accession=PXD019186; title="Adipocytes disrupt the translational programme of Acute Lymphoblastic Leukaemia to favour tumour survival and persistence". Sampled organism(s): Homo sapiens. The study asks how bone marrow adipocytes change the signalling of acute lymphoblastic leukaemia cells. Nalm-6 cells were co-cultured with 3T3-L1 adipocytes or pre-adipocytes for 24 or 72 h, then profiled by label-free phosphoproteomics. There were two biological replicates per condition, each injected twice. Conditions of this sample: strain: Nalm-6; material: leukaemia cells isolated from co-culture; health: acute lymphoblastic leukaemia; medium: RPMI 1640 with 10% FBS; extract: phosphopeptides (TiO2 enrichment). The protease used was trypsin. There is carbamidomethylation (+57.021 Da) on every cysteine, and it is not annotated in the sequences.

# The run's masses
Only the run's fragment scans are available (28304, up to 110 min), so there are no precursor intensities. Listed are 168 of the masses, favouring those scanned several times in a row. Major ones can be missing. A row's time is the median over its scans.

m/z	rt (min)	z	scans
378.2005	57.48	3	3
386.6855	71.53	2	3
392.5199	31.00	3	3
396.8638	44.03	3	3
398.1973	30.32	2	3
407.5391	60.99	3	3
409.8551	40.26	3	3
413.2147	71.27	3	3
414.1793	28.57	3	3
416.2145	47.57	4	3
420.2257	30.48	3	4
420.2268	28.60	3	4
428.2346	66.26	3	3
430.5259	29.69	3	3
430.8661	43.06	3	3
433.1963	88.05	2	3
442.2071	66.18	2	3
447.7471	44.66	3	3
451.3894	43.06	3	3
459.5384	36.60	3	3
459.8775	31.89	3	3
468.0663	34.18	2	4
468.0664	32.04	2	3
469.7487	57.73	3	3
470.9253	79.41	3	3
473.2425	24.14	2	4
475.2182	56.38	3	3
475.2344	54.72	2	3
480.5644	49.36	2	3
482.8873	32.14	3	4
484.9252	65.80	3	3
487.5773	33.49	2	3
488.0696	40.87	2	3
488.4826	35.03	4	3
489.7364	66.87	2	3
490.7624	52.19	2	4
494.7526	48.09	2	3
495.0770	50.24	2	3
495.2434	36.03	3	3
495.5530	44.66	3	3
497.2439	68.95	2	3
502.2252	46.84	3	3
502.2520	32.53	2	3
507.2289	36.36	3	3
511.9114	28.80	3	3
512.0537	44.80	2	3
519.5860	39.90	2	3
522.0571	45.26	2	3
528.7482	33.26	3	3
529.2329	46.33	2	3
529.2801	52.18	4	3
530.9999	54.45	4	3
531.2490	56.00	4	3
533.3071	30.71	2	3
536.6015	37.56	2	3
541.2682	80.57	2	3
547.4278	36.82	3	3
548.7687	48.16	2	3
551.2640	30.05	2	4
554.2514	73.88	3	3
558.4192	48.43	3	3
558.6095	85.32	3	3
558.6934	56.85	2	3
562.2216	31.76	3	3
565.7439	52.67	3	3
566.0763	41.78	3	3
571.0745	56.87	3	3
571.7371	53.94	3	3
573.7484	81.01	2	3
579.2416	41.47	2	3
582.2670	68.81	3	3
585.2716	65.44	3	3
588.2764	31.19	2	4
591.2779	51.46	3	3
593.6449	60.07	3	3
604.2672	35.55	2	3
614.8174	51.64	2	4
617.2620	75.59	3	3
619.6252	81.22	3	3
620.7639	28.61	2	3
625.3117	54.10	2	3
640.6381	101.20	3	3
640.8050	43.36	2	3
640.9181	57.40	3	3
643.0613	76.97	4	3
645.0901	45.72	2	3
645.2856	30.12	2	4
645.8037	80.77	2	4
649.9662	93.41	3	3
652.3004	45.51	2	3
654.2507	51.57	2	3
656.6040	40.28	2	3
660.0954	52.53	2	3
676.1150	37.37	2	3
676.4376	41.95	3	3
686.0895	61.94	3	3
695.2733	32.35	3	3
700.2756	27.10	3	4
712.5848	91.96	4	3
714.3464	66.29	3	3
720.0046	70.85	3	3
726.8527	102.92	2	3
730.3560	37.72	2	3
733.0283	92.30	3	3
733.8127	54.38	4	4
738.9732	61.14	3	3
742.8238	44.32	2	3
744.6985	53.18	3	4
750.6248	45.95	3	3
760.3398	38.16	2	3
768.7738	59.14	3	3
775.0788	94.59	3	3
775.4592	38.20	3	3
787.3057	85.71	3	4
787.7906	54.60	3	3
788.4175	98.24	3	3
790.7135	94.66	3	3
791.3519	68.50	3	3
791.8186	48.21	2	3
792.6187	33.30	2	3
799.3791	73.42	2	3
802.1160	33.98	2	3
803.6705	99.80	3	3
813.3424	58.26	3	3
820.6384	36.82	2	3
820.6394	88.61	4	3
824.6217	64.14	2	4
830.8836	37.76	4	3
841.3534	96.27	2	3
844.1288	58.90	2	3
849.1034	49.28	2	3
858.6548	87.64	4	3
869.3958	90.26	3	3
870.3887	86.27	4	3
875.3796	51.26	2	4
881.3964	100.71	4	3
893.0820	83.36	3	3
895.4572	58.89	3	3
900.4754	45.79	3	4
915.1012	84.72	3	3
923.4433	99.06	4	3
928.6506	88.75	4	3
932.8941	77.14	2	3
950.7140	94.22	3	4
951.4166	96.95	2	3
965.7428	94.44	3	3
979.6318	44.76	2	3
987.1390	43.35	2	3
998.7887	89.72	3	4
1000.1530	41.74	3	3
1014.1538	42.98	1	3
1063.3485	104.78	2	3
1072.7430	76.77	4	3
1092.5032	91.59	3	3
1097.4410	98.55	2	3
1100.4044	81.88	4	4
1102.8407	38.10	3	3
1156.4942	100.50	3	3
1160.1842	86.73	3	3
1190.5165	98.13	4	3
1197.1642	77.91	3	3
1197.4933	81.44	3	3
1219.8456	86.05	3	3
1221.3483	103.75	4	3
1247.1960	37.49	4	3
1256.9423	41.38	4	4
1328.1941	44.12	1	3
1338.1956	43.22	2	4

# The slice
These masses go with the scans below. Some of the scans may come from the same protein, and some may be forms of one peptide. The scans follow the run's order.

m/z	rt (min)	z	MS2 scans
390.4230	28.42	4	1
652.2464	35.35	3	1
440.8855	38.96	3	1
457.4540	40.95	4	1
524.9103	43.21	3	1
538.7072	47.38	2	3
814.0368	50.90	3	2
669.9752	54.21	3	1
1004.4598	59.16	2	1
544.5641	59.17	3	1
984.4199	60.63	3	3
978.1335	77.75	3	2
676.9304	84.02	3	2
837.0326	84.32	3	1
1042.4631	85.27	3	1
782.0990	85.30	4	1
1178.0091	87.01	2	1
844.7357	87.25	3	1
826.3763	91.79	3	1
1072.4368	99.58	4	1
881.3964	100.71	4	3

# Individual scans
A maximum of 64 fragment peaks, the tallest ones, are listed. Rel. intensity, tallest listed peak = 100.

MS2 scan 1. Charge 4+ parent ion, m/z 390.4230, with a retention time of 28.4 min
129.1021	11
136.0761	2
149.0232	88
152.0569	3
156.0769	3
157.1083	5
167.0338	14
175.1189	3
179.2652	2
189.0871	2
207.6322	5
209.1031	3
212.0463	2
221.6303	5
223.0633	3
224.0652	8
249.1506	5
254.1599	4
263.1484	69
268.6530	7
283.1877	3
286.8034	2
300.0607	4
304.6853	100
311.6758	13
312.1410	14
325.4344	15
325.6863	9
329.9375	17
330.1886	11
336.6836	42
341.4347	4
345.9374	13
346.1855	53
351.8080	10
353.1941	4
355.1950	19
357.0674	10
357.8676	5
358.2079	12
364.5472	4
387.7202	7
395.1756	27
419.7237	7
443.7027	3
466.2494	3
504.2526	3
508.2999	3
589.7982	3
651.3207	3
Assigned peaks:
mz,ion
157.11,b2++
175.12,y1+
221.63,b3++
263.15,b4-H3PO4++
304.69,y5-CH4SO++
311.68,b5-H3PO4++
312.14,b4++
336.68,y5++
395.18,b6-H3PO4++
419.72,y7-H3PO4++
443.70,b7-H3PO4++
Best candidate: RRET[+79.9663]PS[+79.9663]PRPM[+15.9949]R
Conf.: 0.99
Protein: Serine/arginine repetitive matrix protein 2 (SRRM2, Q9UQ35)

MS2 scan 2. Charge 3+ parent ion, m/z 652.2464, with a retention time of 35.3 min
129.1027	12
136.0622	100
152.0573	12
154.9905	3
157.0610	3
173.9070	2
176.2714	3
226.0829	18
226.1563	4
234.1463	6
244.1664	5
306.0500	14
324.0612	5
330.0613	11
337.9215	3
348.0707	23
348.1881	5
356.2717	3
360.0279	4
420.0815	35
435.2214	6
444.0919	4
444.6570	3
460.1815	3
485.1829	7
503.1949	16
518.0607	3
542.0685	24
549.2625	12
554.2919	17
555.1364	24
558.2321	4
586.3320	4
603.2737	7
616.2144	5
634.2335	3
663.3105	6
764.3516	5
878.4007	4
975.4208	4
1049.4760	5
Assigned peaks:
mz,ion
129.10,y1-H2O+
234.15,y2+
348.19,y3+
435.22,y4+
503.19,b6-H3PO4+
549.26,y5+
634.23,b7-H3PO4+
663.31,y6+
764.35,y7+
878.40,y8+
975.42,y10-NH3+
1049.48,y11+
Best candidate: MSGGS[+79.9663]TMSSGGGNTNNSNSK
Conf.: 0.25
Close rivals: MSGGSTMSS[+79.9663]GGGNTNNSNSK, probability 0.25; MSGGSTMS[+79.9663]SGGGNTNNSNSK, probability 0.20; MS[+79.9663]GGSTMSSGGGNTNNSNSK, probability 0.15
Too few site-determining ions to place the modification firmly.
Protein: LIM domain-binding protein 1 (LDB1, Q86U70)

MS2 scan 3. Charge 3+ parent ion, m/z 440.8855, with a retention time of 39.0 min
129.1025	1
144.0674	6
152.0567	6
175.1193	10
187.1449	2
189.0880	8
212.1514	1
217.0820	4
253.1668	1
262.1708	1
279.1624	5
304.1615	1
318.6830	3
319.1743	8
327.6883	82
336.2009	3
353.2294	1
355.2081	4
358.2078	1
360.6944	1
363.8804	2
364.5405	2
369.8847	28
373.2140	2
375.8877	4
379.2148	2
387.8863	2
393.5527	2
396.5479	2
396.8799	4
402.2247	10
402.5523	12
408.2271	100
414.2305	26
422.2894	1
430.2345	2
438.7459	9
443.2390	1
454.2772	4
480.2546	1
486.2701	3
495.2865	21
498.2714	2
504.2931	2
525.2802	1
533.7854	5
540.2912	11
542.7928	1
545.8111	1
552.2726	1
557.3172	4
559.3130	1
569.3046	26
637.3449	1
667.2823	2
Assigned peaks:
mz,ion
175.12,y1+
189.09,a2+
217.08,b2+
279.16,y4++
304.16,y2+
318.68,y5-H2O++
319.17,y5-NH3++
327.69,y5++
408.23,prec-H3PO4+++
443.24,y3-NH3+
480.25,internal PPRE
486.27,b4+
540.29,y4-NH3+
557.32,y4+
569.30,b5-H3PO4+
637.34,y5-NH3+
667.28,b5+
Best candidate: DTLRT[+79.9663]PPRER
Conf.: 0.99
Protein: Serine/arginine repetitive matrix protein 2 (SRRM2, Q9UQ35)

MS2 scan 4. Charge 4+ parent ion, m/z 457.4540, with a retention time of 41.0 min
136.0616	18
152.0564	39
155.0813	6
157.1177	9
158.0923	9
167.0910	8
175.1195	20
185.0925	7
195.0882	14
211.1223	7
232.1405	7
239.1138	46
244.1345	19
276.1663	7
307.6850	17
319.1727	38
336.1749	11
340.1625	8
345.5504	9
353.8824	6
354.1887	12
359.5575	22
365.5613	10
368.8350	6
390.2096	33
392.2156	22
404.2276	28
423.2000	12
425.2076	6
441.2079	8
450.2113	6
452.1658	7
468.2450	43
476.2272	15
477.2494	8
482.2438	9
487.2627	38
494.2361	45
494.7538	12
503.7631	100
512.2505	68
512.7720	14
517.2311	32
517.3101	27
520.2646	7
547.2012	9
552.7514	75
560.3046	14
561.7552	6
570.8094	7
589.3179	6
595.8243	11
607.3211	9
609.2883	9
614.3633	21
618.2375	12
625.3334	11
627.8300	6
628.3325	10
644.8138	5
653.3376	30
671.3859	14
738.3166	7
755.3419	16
Assigned peaks:
mz,ion
158.09,y1-NH3+
175.12,y1+
211.12,a2+
232.14,y2+
239.11,b2+
244.13,y5++
319.17,y3+
340.16,b3+
390.21,y4+
423.20,b4-H2O+
441.21,b4+
452.17,internal AGRS[+79.9663]
487.26,y5+
494.24,b5-H2O+
512.25,b5+
517.23,y10-H3PO4++
552.75,y11-H3PO4++
607.32,b6-H2O+
609.29,y12-H3PO4++
625.33,b6+
644.81,y13-H3PO4++
653.34,y7-H3PO4+
Best candidate: THTTALAGRS[+79.9663]PS[+79.9663]PASGR
Conf.: 0.99
Protein: Serine/arginine repetitive matrix protein 2 (SRRM2, Q9UQ35)

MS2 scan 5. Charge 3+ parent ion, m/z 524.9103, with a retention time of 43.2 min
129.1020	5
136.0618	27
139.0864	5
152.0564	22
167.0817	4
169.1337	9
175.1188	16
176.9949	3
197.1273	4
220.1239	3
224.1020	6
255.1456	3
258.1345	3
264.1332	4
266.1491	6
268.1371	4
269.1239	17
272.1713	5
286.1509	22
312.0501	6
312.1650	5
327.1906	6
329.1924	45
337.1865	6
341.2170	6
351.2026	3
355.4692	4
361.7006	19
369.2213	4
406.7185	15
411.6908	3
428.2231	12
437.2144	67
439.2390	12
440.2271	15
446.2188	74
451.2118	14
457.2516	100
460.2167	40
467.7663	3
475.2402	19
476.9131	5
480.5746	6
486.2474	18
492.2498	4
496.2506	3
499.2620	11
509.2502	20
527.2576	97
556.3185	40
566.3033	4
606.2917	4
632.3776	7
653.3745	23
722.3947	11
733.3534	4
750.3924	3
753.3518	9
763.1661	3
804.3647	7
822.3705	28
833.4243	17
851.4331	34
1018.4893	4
Assigned peaks:
mz,ion
169.13,internal PV-CO
175.12,y1+
197.13,internal PV
255.15,y2-NH3+
264.13,b5++
268.14,b2-H2O+
269.12,b2-NH3+
272.17,y2+
286.15,b2+
312.17,y3-NH3+
327.19,y6++
329.19,y3+
361.70,y7-H3PO4++
411.69,b8-H3PO4++
439.24,y4-H2O+
440.23,y4-NH3+
457.25,y4+
460.22,b9-H3PO4++
492.25,prec-H3PO4+++
499.26,a5+
509.25,b5-H2O+
527.26,b5+
556.32,y5+
653.37,y6+
722.39,y7-H3PO4+
753.35,b7+
822.37,b8-H3PO4+
851.43,y8-H3PO4+
1018.49,b10-H3PO4+
Best candidate: ERPSGPES[+79.9663]PVQGPR
Conf.: 0.99
Protein: Histone-lysine N-methyltransferase 2B (KMT2B, Q9UMN6)

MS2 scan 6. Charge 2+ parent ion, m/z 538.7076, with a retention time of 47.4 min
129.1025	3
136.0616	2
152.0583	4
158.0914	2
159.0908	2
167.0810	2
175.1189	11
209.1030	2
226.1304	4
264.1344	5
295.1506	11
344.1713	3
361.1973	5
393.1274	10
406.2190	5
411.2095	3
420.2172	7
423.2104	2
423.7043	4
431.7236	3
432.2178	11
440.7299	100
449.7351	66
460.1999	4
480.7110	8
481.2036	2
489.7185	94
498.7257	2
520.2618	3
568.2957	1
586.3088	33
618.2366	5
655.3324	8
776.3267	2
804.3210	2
Assigned peaks:
mz,ion
158.09,y1-NH3+
159.09,immonium W
175.12,y1+
226.13,b2-H3PO4+
344.17,y2-NH3+
361.20,y2+
393.13,b3-H3PO4+
406.22,y6-H3PO4++
489.72,prec-H3PO4++
568.30,y4-H2O+
586.31,y4+
618.24,b5-H3PO4+
655.33,y5-H3PO4+
804.32,b6-H3PO4+
Best candidate: S[+79.9663]RS[+79.9663]PQWR
Conf.: 0.99
Protein: Serine/arginine repetitive matrix protein 2 (SRRM2, Q9UQ35)

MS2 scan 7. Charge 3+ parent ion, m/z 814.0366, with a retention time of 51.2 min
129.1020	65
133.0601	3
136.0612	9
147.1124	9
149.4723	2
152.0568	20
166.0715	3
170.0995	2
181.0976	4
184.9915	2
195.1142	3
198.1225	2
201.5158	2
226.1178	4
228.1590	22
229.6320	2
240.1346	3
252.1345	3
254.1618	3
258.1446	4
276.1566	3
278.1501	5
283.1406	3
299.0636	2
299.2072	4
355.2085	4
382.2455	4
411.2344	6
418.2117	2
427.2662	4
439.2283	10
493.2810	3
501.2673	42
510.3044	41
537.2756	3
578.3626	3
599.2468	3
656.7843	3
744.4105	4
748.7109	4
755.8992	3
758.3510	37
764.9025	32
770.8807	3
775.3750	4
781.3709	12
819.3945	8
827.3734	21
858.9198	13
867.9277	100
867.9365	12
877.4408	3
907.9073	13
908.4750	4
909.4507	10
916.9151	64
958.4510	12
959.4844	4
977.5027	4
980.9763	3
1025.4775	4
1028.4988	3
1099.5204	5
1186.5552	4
Assigned peaks:
mz,ion
129.10,y1-H2O+
147.11,y1+
195.11,internal PP
198.12,internal PQ-CO
226.12,internal PQ
252.13,internal PPG
258.14,y2-H2O+
276.16,y2+
299.21,b3+
427.27,b4+
501.27,y4+
510.30,b5-H3PO4+
599.25,y10++
758.35,y6+
770.88,y15-H3PO4++
781.37,prec-H3PO4+++
819.39,y16-H3PO4++
827.37,y7-H3PO4+
867.93,y17-H3PO4++
907.91,y17-H2O++
916.92,y17++
1025.48,b10-H2O+
1099.52,y10-H3PO4+
1186.56,y11-H3PO4+
Best candidate: VKAQT[+79.9663]PPGPSLSGSKS[+79.9663]PCPQEK
Conf.: 0.95
Protein: Serine/arginine repetitive matrix protein 2 (SRRM2, Q9UQ35)

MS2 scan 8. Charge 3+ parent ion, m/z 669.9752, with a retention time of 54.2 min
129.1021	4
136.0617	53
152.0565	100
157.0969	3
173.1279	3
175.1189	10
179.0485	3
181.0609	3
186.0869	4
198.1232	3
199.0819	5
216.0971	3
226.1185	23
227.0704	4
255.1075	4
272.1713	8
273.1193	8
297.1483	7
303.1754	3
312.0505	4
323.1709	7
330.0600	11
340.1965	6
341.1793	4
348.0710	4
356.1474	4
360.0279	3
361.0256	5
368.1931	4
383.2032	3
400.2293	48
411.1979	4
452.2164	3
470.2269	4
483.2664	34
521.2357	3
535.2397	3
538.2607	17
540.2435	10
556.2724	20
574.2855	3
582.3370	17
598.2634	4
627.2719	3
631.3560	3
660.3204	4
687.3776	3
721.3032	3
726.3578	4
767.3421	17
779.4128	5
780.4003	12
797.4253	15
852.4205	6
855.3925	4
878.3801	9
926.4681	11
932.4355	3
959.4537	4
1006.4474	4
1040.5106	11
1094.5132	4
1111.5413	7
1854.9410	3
Assigned peaks:
mz,ion
175.12,y1+
186.09,b2+
255.11,b3-H2O+
273.12,b3+
303.18,y2+
368.19,b4-H2O+
383.20,y3-NH3+
400.23,y3+
411.20,internal PQAN
470.23,b5-NH3+
483.27,y4-H3PO4+
540.24,internal PQANE
556.27,b6-H2O+
574.29,b6+
582.34,y5-H3PO4+
767.34,y6+
797.43,y7-H3PO4+
852.42,b9-H2O+
878.38,y7-NH3+
926.47,y8-H3PO4+
1040.51,y9-H3PO4+
1111.54,y10-H3PO4+
Best candidate: QGSITSPQANEQSVT[+79.9663]PQR
Conf.: 0.99
Protein: Serine/arginine repetitive matrix protein 2 (SRRM2, Q9UQ35)

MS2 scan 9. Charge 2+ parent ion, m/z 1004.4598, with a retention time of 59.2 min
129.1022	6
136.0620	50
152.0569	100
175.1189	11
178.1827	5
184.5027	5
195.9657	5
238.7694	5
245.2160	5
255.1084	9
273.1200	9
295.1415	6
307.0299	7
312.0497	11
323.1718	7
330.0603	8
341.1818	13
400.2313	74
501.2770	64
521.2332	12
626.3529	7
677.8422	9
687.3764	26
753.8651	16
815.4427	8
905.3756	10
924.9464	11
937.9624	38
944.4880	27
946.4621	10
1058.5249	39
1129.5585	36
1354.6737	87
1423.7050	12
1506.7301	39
The same neutral mass as scan 8, at another charge, but 5 min later. A modification may sit on another residue here, which would move the fragments between the two sites. Shared peaks include that scan's b3+, y1+ and y3+.
Assigned peaks:
mz,ion
175.12,y1+
255.11,b3-H2O+
273.12,b3+
400.23,y3+
501.28,y4+
677.84,y12++
687.38,y6+
815.44,y7+
944.49,y8+
1058.52,y9+
1129.56,y10+
1354.67,y12+
1423.71,y13-H3PO4+
Best candidate: QGSITS[+79.9663]PQANEQSVTPQR
Conf.: 0.95
Protein: Serine/arginine repetitive matrix protein 2 (SRRM2, Q9UQ35)

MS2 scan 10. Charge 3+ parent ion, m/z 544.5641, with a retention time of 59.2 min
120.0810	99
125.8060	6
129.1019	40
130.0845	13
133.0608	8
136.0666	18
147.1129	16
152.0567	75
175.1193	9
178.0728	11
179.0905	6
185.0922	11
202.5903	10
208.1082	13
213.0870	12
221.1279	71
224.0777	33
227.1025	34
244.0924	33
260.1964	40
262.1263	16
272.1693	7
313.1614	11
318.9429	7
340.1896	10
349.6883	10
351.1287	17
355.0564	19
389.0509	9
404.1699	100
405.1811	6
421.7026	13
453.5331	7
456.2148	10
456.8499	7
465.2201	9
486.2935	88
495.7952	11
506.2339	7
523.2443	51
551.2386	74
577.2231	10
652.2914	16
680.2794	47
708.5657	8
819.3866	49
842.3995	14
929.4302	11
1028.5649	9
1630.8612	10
Assigned peaks:
mz,ion
120.08,immonium F
129.10,y1-H2O+
130.08,y1-NH3+
147.11,y1+
185.09,internal PD-CO
202.59,b3++
213.09,internal PD
227.10,internal PE
260.20,y2+
349.69,y6++
404.17,b3+
486.29,y4+
523.24,a4+
551.24,b4+
680.28,b5+
Best candidate: RSCFESS[+79.9663]PDPELK
Conf.: 0.75
Close rivals: RSCFES[+79.9663]SPDPELK, probability 0.20
Too few site-determining ions to place the modification firmly.
Protein: Serine/arginine repetitive matrix protein 2 (SRRM2, Q9UQ35)

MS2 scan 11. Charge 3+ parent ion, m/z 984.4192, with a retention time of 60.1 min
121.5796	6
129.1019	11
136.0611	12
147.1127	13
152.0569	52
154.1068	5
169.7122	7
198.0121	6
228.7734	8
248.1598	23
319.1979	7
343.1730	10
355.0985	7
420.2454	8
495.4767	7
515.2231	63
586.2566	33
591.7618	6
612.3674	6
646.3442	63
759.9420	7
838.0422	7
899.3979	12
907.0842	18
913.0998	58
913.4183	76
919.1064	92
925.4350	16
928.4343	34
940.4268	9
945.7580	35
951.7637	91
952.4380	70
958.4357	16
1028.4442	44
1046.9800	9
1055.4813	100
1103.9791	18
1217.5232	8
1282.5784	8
Assigned peaks:
mz,ion
129.10,y1-H2O+
147.11,y1+
248.16,y2+
319.20,y3+
343.17,b3+
420.25,y4+
515.22,b5+
586.26,b6+
591.76,b12-H3PO4++
646.34,y6+
899.40,b9-H3PO4+
913.42,y17++
951.76,prec-H3PO4+++
1028.44,b10-H3PO4+
1217.52,b23-H3PO4++
Best candidate: RGEGDAPFS[+79.9663]EPGTTSTQRPSS[+79.9663]PETATK
Conf.: 0.50
Close rivals: RGEGDAPFS[+79.9663]EPGTTSTQRPS[+79.9663]SPETATK, probability 0.10; RGEGDAPFS[+79.9663]EPGTTS[+79.9663]TQRPSSPETATK, probability 0.10; RGEGDAPFS[+79.9663]EPGTTST[+79.9663]QRPSSPETATK, probability 0.05
Too few site-determining ions to place the modification firmly.
Protein: Serine/arginine repetitive matrix protein 2 (SRRM2, Q9UQ35), if the peptide is right

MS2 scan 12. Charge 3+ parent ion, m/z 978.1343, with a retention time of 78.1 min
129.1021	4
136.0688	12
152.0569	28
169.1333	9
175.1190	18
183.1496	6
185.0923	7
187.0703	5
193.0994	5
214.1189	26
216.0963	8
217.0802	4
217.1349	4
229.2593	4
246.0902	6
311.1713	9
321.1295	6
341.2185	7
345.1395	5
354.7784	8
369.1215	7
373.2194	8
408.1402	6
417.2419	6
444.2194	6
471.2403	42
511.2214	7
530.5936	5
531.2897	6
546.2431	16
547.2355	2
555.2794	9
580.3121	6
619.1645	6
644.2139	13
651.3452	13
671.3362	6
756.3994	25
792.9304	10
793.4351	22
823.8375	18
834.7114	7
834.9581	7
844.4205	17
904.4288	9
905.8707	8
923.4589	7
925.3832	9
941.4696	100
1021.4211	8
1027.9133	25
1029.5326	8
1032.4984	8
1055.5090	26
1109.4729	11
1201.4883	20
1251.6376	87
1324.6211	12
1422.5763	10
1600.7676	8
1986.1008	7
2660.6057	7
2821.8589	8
Assigned peaks:
mz,ion
175.12,y1+
185.09,internal PS
214.12,internal VN
216.10,internal SQ
217.08,internal SE
311.17,internal PVN
321.13,b4-H3PO4+
345.14,internal SQE
373.22,y3+
471.24,y9++
531.29,y5+
546.24,b6-H3PO4+
555.28,internal PLSQE
644.21,b6+
844.42,y8+
923.46,y9-H2O+
925.38,b9+
941.47,y9+
1055.51,y10+
1109.47,b11-H2O+
1251.64,y12+
Best candidate: HGGS[+79.9663]PQPLATTPLSQEPVNPPSEASPTR
Conf.: 0.90
Protein: Serine/arginine repetitive matrix protein 2 (SRRM2, Q9UQ35)

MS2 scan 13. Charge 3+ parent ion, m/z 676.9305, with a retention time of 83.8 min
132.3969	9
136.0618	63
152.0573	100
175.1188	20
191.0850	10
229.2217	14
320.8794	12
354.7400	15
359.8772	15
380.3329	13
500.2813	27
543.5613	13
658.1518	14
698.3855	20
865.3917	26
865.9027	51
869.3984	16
Assigned peaks:
mz,ion
175.12,y1+
500.28,y4+
698.39,y6+
865.39,y7+
Best candidate: MS[+79.9663]CFSRPSMS[+79.9663]PTPLDR
Conf.: 0.35
Close rivals: MSCFS[+79.9663]RPSMS[+79.9663]PTPLDR, probability 0.20; MSCFSRPS[+79.9663]MS[+79.9663]PTPLDR, probability 0.15
Too few site-determining ions to place the modification firmly.
Protein: Serine/arginine repetitive matrix protein 2 (SRRM2, Q9UQ35), if the peptide is right

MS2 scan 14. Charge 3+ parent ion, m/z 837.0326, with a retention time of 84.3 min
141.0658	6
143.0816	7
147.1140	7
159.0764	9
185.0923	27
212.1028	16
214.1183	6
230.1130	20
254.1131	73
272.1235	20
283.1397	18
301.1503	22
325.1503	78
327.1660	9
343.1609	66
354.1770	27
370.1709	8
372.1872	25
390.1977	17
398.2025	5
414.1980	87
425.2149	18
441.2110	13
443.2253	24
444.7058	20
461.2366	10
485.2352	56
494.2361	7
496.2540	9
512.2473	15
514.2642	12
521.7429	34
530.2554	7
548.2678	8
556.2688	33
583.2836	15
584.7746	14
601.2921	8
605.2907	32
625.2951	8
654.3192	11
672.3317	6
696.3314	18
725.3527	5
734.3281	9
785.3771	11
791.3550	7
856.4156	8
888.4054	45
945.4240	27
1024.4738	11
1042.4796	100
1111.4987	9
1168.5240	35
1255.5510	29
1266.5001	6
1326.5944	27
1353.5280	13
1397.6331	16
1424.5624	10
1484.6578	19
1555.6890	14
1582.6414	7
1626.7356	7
Assigned peaks:
mz,ion
141.07,internal AS-H2O
143.08,internal AA
147.11,y1+
159.08,internal AS
185.09,b2+
212.10,internal GPG
214.12,internal AAA
230.11,internal ASA
254.11,b3-H2O+
272.12,b3+
301.15,internal ASAA
325.15,b4-H2O+
343.16,b4+
372.19,y4-H2O+
390.20,y4+
414.20,b5+
443.23,y5-H2O+
444.71,y10++
461.24,y5+
485.24,b6+
521.74,y12++
530.26,y6-H2O+
548.27,y6+
556.27,b7+
605.29,y7+
625.30,b8-H2O+
696.33,b9-H2O+
734.33,y8+
785.38,b10+
791.36,y9+
856.42,b11+
888.41,y10+
945.42,y11+
1024.47,y12-H2O+
1042.48,y12+
1111.50,y13-H3PO4+
1168.52,y14-H3PO4+
1255.55,y15-H3PO4+
1266.50,y14+
1326.59,y16-H3PO4+
1353.53,y15+
1397.63,y17-H3PO4+
1424.56,y16+
1484.66,y18-H3PO4+
1555.69,y19-H3PO4+
1582.64,y18+
1626.74,y20-H3PO4+
Best candidate: [+42.0106]-AASAAAASAAAASAASGS[+79.9663]PGPGEGSAGGEK
Conf.: 0.99
Protein: Transcription intermediary factor 1-beta (TRIM28, Q13263)

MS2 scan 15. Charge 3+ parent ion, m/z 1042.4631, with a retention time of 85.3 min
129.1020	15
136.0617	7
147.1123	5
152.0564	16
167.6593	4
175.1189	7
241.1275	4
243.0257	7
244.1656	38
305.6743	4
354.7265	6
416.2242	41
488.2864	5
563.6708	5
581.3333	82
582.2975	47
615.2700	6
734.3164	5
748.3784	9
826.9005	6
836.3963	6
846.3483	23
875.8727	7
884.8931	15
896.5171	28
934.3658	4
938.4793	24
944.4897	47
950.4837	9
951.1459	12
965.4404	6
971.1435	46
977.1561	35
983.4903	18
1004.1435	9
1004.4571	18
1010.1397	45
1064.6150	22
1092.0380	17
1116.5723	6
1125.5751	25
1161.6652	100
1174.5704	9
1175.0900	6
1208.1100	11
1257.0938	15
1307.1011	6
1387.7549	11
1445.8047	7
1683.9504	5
Assigned peaks:
mz,ion
175.12,y1+
416.22,b4+
488.29,y4+
581.33,y11++
582.30,b6-H3PO4+
846.35,b8-H3PO4+
896.52,y8+
1064.62,y10+
1161.67,y11+
1174.57,y22-H3PO4++
1387.75,y13+
Best candidate: SATRPS[+79.9663]PS[+79.9663]PERSS[+79.9663]TGPEPPAPTPLLAER
Conf.: 0.30
Close rivals: SATRPS[+79.9663]PS[+79.9663]PERS[+79.9663]STGPEPPAPTPLLAER, probability 0.30; SATRPS[+79.9663]PS[+79.9663]PERSST[+79.9663]GPEPPAPTPLLAER, probability 0.20
Too few site-determining ions to place the modification firmly.
Protein: Serine/arginine repetitive matrix protein 2 (SRRM2, Q9UQ35)

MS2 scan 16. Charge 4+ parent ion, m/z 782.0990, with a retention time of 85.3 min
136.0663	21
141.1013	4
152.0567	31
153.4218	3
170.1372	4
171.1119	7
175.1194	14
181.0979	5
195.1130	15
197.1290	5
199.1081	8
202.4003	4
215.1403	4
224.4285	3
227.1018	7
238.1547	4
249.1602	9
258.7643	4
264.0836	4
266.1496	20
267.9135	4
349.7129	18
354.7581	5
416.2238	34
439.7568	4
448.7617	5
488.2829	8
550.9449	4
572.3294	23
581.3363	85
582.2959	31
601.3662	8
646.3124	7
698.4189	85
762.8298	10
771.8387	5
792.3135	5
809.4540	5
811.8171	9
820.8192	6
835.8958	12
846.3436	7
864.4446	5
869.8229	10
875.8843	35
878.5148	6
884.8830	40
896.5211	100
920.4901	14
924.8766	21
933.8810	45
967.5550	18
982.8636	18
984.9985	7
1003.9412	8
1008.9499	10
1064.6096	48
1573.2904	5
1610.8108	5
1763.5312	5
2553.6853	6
Assigned peaks:
mz,ion
171.11,internal PT-CO
175.12,y1+
181.10,internal PT-H2O
195.11,internal PP
199.11,internal PT
227.10,internal PE
266.15,internal PPA
349.71,y6++
416.22,b4+
439.76,y8-H2O++
448.76,y8++
488.28,y4+
572.33,y11-H2O++
581.34,y11++
582.30,b6-H3PO4+
601.37,y5+
698.42,y6+
792.31,b14-H3PO4++
820.82,b15-H3PO4++
846.34,b8-H3PO4+
869.82,b15++
878.51,y8-H2O+
896.52,y8+
933.88,b17-H3PO4++
967.56,y9+
982.86,b17++
1064.61,y10+
Best candidate: SATRPS[+79.9663]PS[+79.9663]PERS[+79.9663]STGPEPPAPTPLLAER
Conf.: 0.35
Close rivals: SATRPS[+79.9663]PS[+79.9663]PERSS[+79.9663]TGPEPPAPTPLLAER, probability 0.30; SATRPS[+79.9663]PS[+79.9663]PERSST[+79.9663]GPEPPAPTPLLAER, probability 0.10
Too few site-determining ions to place the modification firmly.
Protein: Serine/arginine repetitive matrix protein 2 (SRRM2, Q9UQ35), if the peptide is right

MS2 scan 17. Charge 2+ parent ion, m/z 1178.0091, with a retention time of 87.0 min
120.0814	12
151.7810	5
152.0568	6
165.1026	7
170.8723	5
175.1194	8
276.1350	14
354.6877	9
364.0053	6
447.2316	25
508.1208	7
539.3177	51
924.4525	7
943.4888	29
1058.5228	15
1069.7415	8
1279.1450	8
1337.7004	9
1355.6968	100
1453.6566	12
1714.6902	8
Assigned peaks:
mz,ion
120.08,immonium F
175.12,y1+
276.14,b2+
447.23,y4+
943.49,y9-H3PO4+
1058.52,y10-H3PO4+
1355.70,y13-H3PO4+
1453.66,y13+
Best candidate: FQSDSSSYPTVDSNS[+79.9663]LLGQSR
Conf.: 0.50
Close rivals: FQSDSSSYPTVDS[+79.9663]NSLLGQSR, probability 0.40
Too few site-determining ions to place the modification firmly.
Protein: Serine/arginine repetitive matrix protein 2 (SRRM2, Q9UQ35)

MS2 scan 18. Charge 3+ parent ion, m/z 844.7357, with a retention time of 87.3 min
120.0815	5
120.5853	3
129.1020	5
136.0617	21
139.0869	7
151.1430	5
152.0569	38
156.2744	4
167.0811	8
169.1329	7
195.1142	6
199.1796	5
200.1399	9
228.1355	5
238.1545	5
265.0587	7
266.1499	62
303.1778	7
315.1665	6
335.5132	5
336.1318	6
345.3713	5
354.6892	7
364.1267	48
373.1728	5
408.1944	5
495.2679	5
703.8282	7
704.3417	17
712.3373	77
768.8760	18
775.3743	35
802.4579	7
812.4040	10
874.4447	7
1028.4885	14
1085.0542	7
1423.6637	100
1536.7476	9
Assigned peaks:
mz,ion
120.08,immonium F
167.08,b2-H3PO4+
265.06,b2+
266.15,b3-H3PO4+
303.18,y3+
315.17,internal VASG
336.13,a3+
364.13,b3+
373.17,internal GSEV
703.83,y15-NH3++
704.34,y8+
712.34,y15++
768.88,y16++
775.37,y9+
874.44,y10+
1028.49,y21++
1085.05,y22++
1423.66,y15+
1536.75,y16+
Best candidate: S[+79.9663]PVIGSEVFLPNSNHVASGAGEAGR
Conf.: 0.90
Protein: a variant or close relative of Protein PML (PML, P29590)

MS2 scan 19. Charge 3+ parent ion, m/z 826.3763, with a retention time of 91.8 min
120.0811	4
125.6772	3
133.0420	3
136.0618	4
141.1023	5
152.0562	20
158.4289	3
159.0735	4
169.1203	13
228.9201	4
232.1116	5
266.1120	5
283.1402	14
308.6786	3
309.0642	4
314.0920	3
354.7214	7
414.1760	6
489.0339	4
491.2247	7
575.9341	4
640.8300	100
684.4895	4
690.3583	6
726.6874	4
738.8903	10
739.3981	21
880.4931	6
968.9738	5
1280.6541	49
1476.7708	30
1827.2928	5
Assigned peaks:
mz,ion
133.04,immonium C(cam)
283.14,b3-H3PO4+
414.18,b4-H3PO4+
640.83,y12++
690.36,y13++
738.89,y14++
880.49,y8+
1280.65,y12+
1476.77,y14+
Best candidate: S[+79.9663]VNMTECVPVPSSEHVAEIVGR
Conf.: 0.90
Protein: RNA-binding protein MEX3B (MEX3B, Q6ZN04) (or a close relative)

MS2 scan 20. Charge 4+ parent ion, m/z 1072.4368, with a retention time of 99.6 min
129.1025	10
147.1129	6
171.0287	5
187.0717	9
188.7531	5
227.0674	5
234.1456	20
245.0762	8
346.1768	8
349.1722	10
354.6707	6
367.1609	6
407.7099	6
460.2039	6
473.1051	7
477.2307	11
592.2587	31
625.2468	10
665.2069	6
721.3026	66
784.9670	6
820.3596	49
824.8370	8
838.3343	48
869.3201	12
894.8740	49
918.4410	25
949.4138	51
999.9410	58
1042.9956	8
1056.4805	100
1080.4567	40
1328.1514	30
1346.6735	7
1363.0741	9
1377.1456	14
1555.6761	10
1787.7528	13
Assigned peaks:
mz,ion
129.10,y1-H2O+
147.11,y1+
187.07,internal GE
227.07,internal ED-H2O
234.15,y2+
245.08,internal ED
349.17,y3+
460.20,y4-NH3+
477.23,y4+
592.26,y5+
721.30,y6+
838.33,b16++
894.87,b17++
949.41,y8+
999.94,b19++
1056.48,b20++
1080.46,y9+
Best candidate: [+42.0106]-AGEGDQQDAAHNMGNHLPLLPAES[+79.9663]EEEDEMEVEDQDSK
Conf.: 0.90
Protein: Protein cereblon (CRBN, Q96SW2)

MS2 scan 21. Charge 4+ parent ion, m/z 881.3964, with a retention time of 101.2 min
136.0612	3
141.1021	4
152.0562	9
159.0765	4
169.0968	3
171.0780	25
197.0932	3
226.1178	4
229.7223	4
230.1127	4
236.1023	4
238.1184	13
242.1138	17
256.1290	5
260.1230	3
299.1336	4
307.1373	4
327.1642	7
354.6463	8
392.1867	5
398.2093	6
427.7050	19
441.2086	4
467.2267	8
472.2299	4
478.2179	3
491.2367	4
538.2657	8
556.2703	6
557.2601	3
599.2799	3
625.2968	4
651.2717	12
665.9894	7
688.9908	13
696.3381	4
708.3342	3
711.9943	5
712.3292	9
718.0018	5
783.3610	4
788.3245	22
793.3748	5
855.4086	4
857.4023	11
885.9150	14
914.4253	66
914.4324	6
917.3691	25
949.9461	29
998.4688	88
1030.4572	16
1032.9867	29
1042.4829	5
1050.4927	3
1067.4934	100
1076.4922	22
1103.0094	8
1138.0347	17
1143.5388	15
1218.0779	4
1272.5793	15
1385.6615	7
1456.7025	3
Assigned peaks:
mz,ion
141.10,internal AP-CO
159.08,internal SA
169.10,internal AP
171.08,b2-H2O+
226.12,internal PAG
230.11,internal SAA
238.12,internal APS-H2O
242.11,b3-H2O+
256.13,internal APS
260.12,b3+
327.16,internal APSA
491.24,y4+
651.27,y5+
665.99,y19+++
788.32,y6+
793.37,y13++
857.40,y15++
885.92,y16++
914.43,y17++
917.37,y7+
949.95,y18++
998.47,y19++
1030.46,y8+
1032.99,y20-H3PO4++
1042.48,b13-H2O+
1076.49,y21-H3PO4++
1143.54,y9+
1272.58,y10+
1385.66,y11+
1456.70,y12+
Best candidate: STAPSAAASASASAAASS[+79.9663]PAGGGAEALELLEHCGVCR
Conf.: 0.70
Close rivals: STAPSAAAS[+79.9663]ASASAAASSPAGGGAEALELLEHCGVCR, probability 0.05; STAPS[+79.9663]AAASASASAAASSPAGGGAEALELLEHCGVCR, probability 0.05; STAPSAAASAS[+79.9663]ASAAASSPAGGGAEALELLEHCGVCR, probability 0.05
Too few site-determining ions to place the modification firmly.
Protein: Transcription intermediary factor 1-beta (TRIM28, Q13263)

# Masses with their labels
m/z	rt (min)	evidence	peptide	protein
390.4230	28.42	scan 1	RRET[+79.9663]PS[+79.9663]PRPM[+15.9949]R	SRRM2
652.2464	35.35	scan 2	MSGGS[+79.9663]TMSSGGGNTNNSNSK (site uncertain)	LDB1
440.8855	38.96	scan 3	DTLRT[+79.9663]PPRER	SRRM2
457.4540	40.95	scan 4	THTTALAGRS[+79.9663]PS[+79.9663]PASGR	SRRM2
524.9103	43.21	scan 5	ERPSGPES[+79.9663]PVQGPR	KMT2B
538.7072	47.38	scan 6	S[+79.9663]RS[+79.9663]PQWR	SRRM2
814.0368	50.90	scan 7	VKAQT[+79.9663]PPGPSLSGSKS[+79.9663]PCPQEK	SRRM2
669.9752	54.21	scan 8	QGSITSPQANEQSVT[+79.9663]PQR	SRRM2
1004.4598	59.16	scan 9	QGSITS[+79.9663]PQANEQSVTPQR	SRRM2
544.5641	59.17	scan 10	RSCFESS[+79.9663]PDPELK (site uncertain)	SRRM2
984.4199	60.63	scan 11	RGEGDAPFS[+79.9663]EPGTTSTQRPSS[+79.9663]PETATK (uncertain)	SRRM2, if the peptide is right
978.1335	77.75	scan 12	HGGS[+79.9663]PQPLATTPLSQEPVNPPSEASPTR	SRRM2
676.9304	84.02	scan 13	MS[+79.9663]CFSRPSMS[+79.9663]PTPLDR (only a guess)	SRRM2, if the peptide is right
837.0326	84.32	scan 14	[+42.0106]-AASAAAASAAAASAASGS[+79.9663]PGPGEGSAGGEK	TRIM28
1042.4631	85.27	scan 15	SATRPS[+79.9663]PS[+79.9663]PERSS[+79.9663]TGPEPPAPTPLLAER (site uncertain)	SRRM2
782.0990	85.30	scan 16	SATRPS[+79.9663]PS[+79.9663]PERS[+79.9663]STGPEPPAPTPLLAER (only a guess)	SRRM2, if the peptide is right
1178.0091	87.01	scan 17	FQSDSSSYPTVDSNS[+79.9663]LLGQSR (site uncertain)	SRRM2
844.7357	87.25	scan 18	S[+79.9663]PVIGSEVFLPNSNHVASGAGEAGR	a variant or close relative of PML
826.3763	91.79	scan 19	S[+79.9663]VNMTECVPVPSSEHVAEIVGR	MEX3B (or a close relative)
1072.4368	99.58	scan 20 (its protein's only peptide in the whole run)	[+42.0106]-AGEGDQQDAAHNMGNHLPLLPAES[+79.9663]EEEDEMEVEDQDSK	CRBN (rests on one peptide)
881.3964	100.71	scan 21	STAPSAAASASASAAASS[+79.9663]PAGGGAEALELLEHCGVCR (site uncertain)	TRIM28

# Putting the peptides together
- Scans 1, 3, 4, 6, 7, 8, 9, 10, 12, 15 and 17: 10 peptides of Serine/arginine repetitive matrix protein 2 (SRRM2, Q9UQ35). These scans cover residues 286-302, 346-401, 508-514, 852-882, 999-1020, 1138-1158, 1204-1213 and 2735-2745 of its 2752 residues. Scans 11, 13 and 16 may belong here too.
- Scans 14 and 21: 2 peptides of Transcription intermediary factor 1-beta (TRIM28, Q13263). These scans cover residues 2-31 and 33-69 of its 835 residues.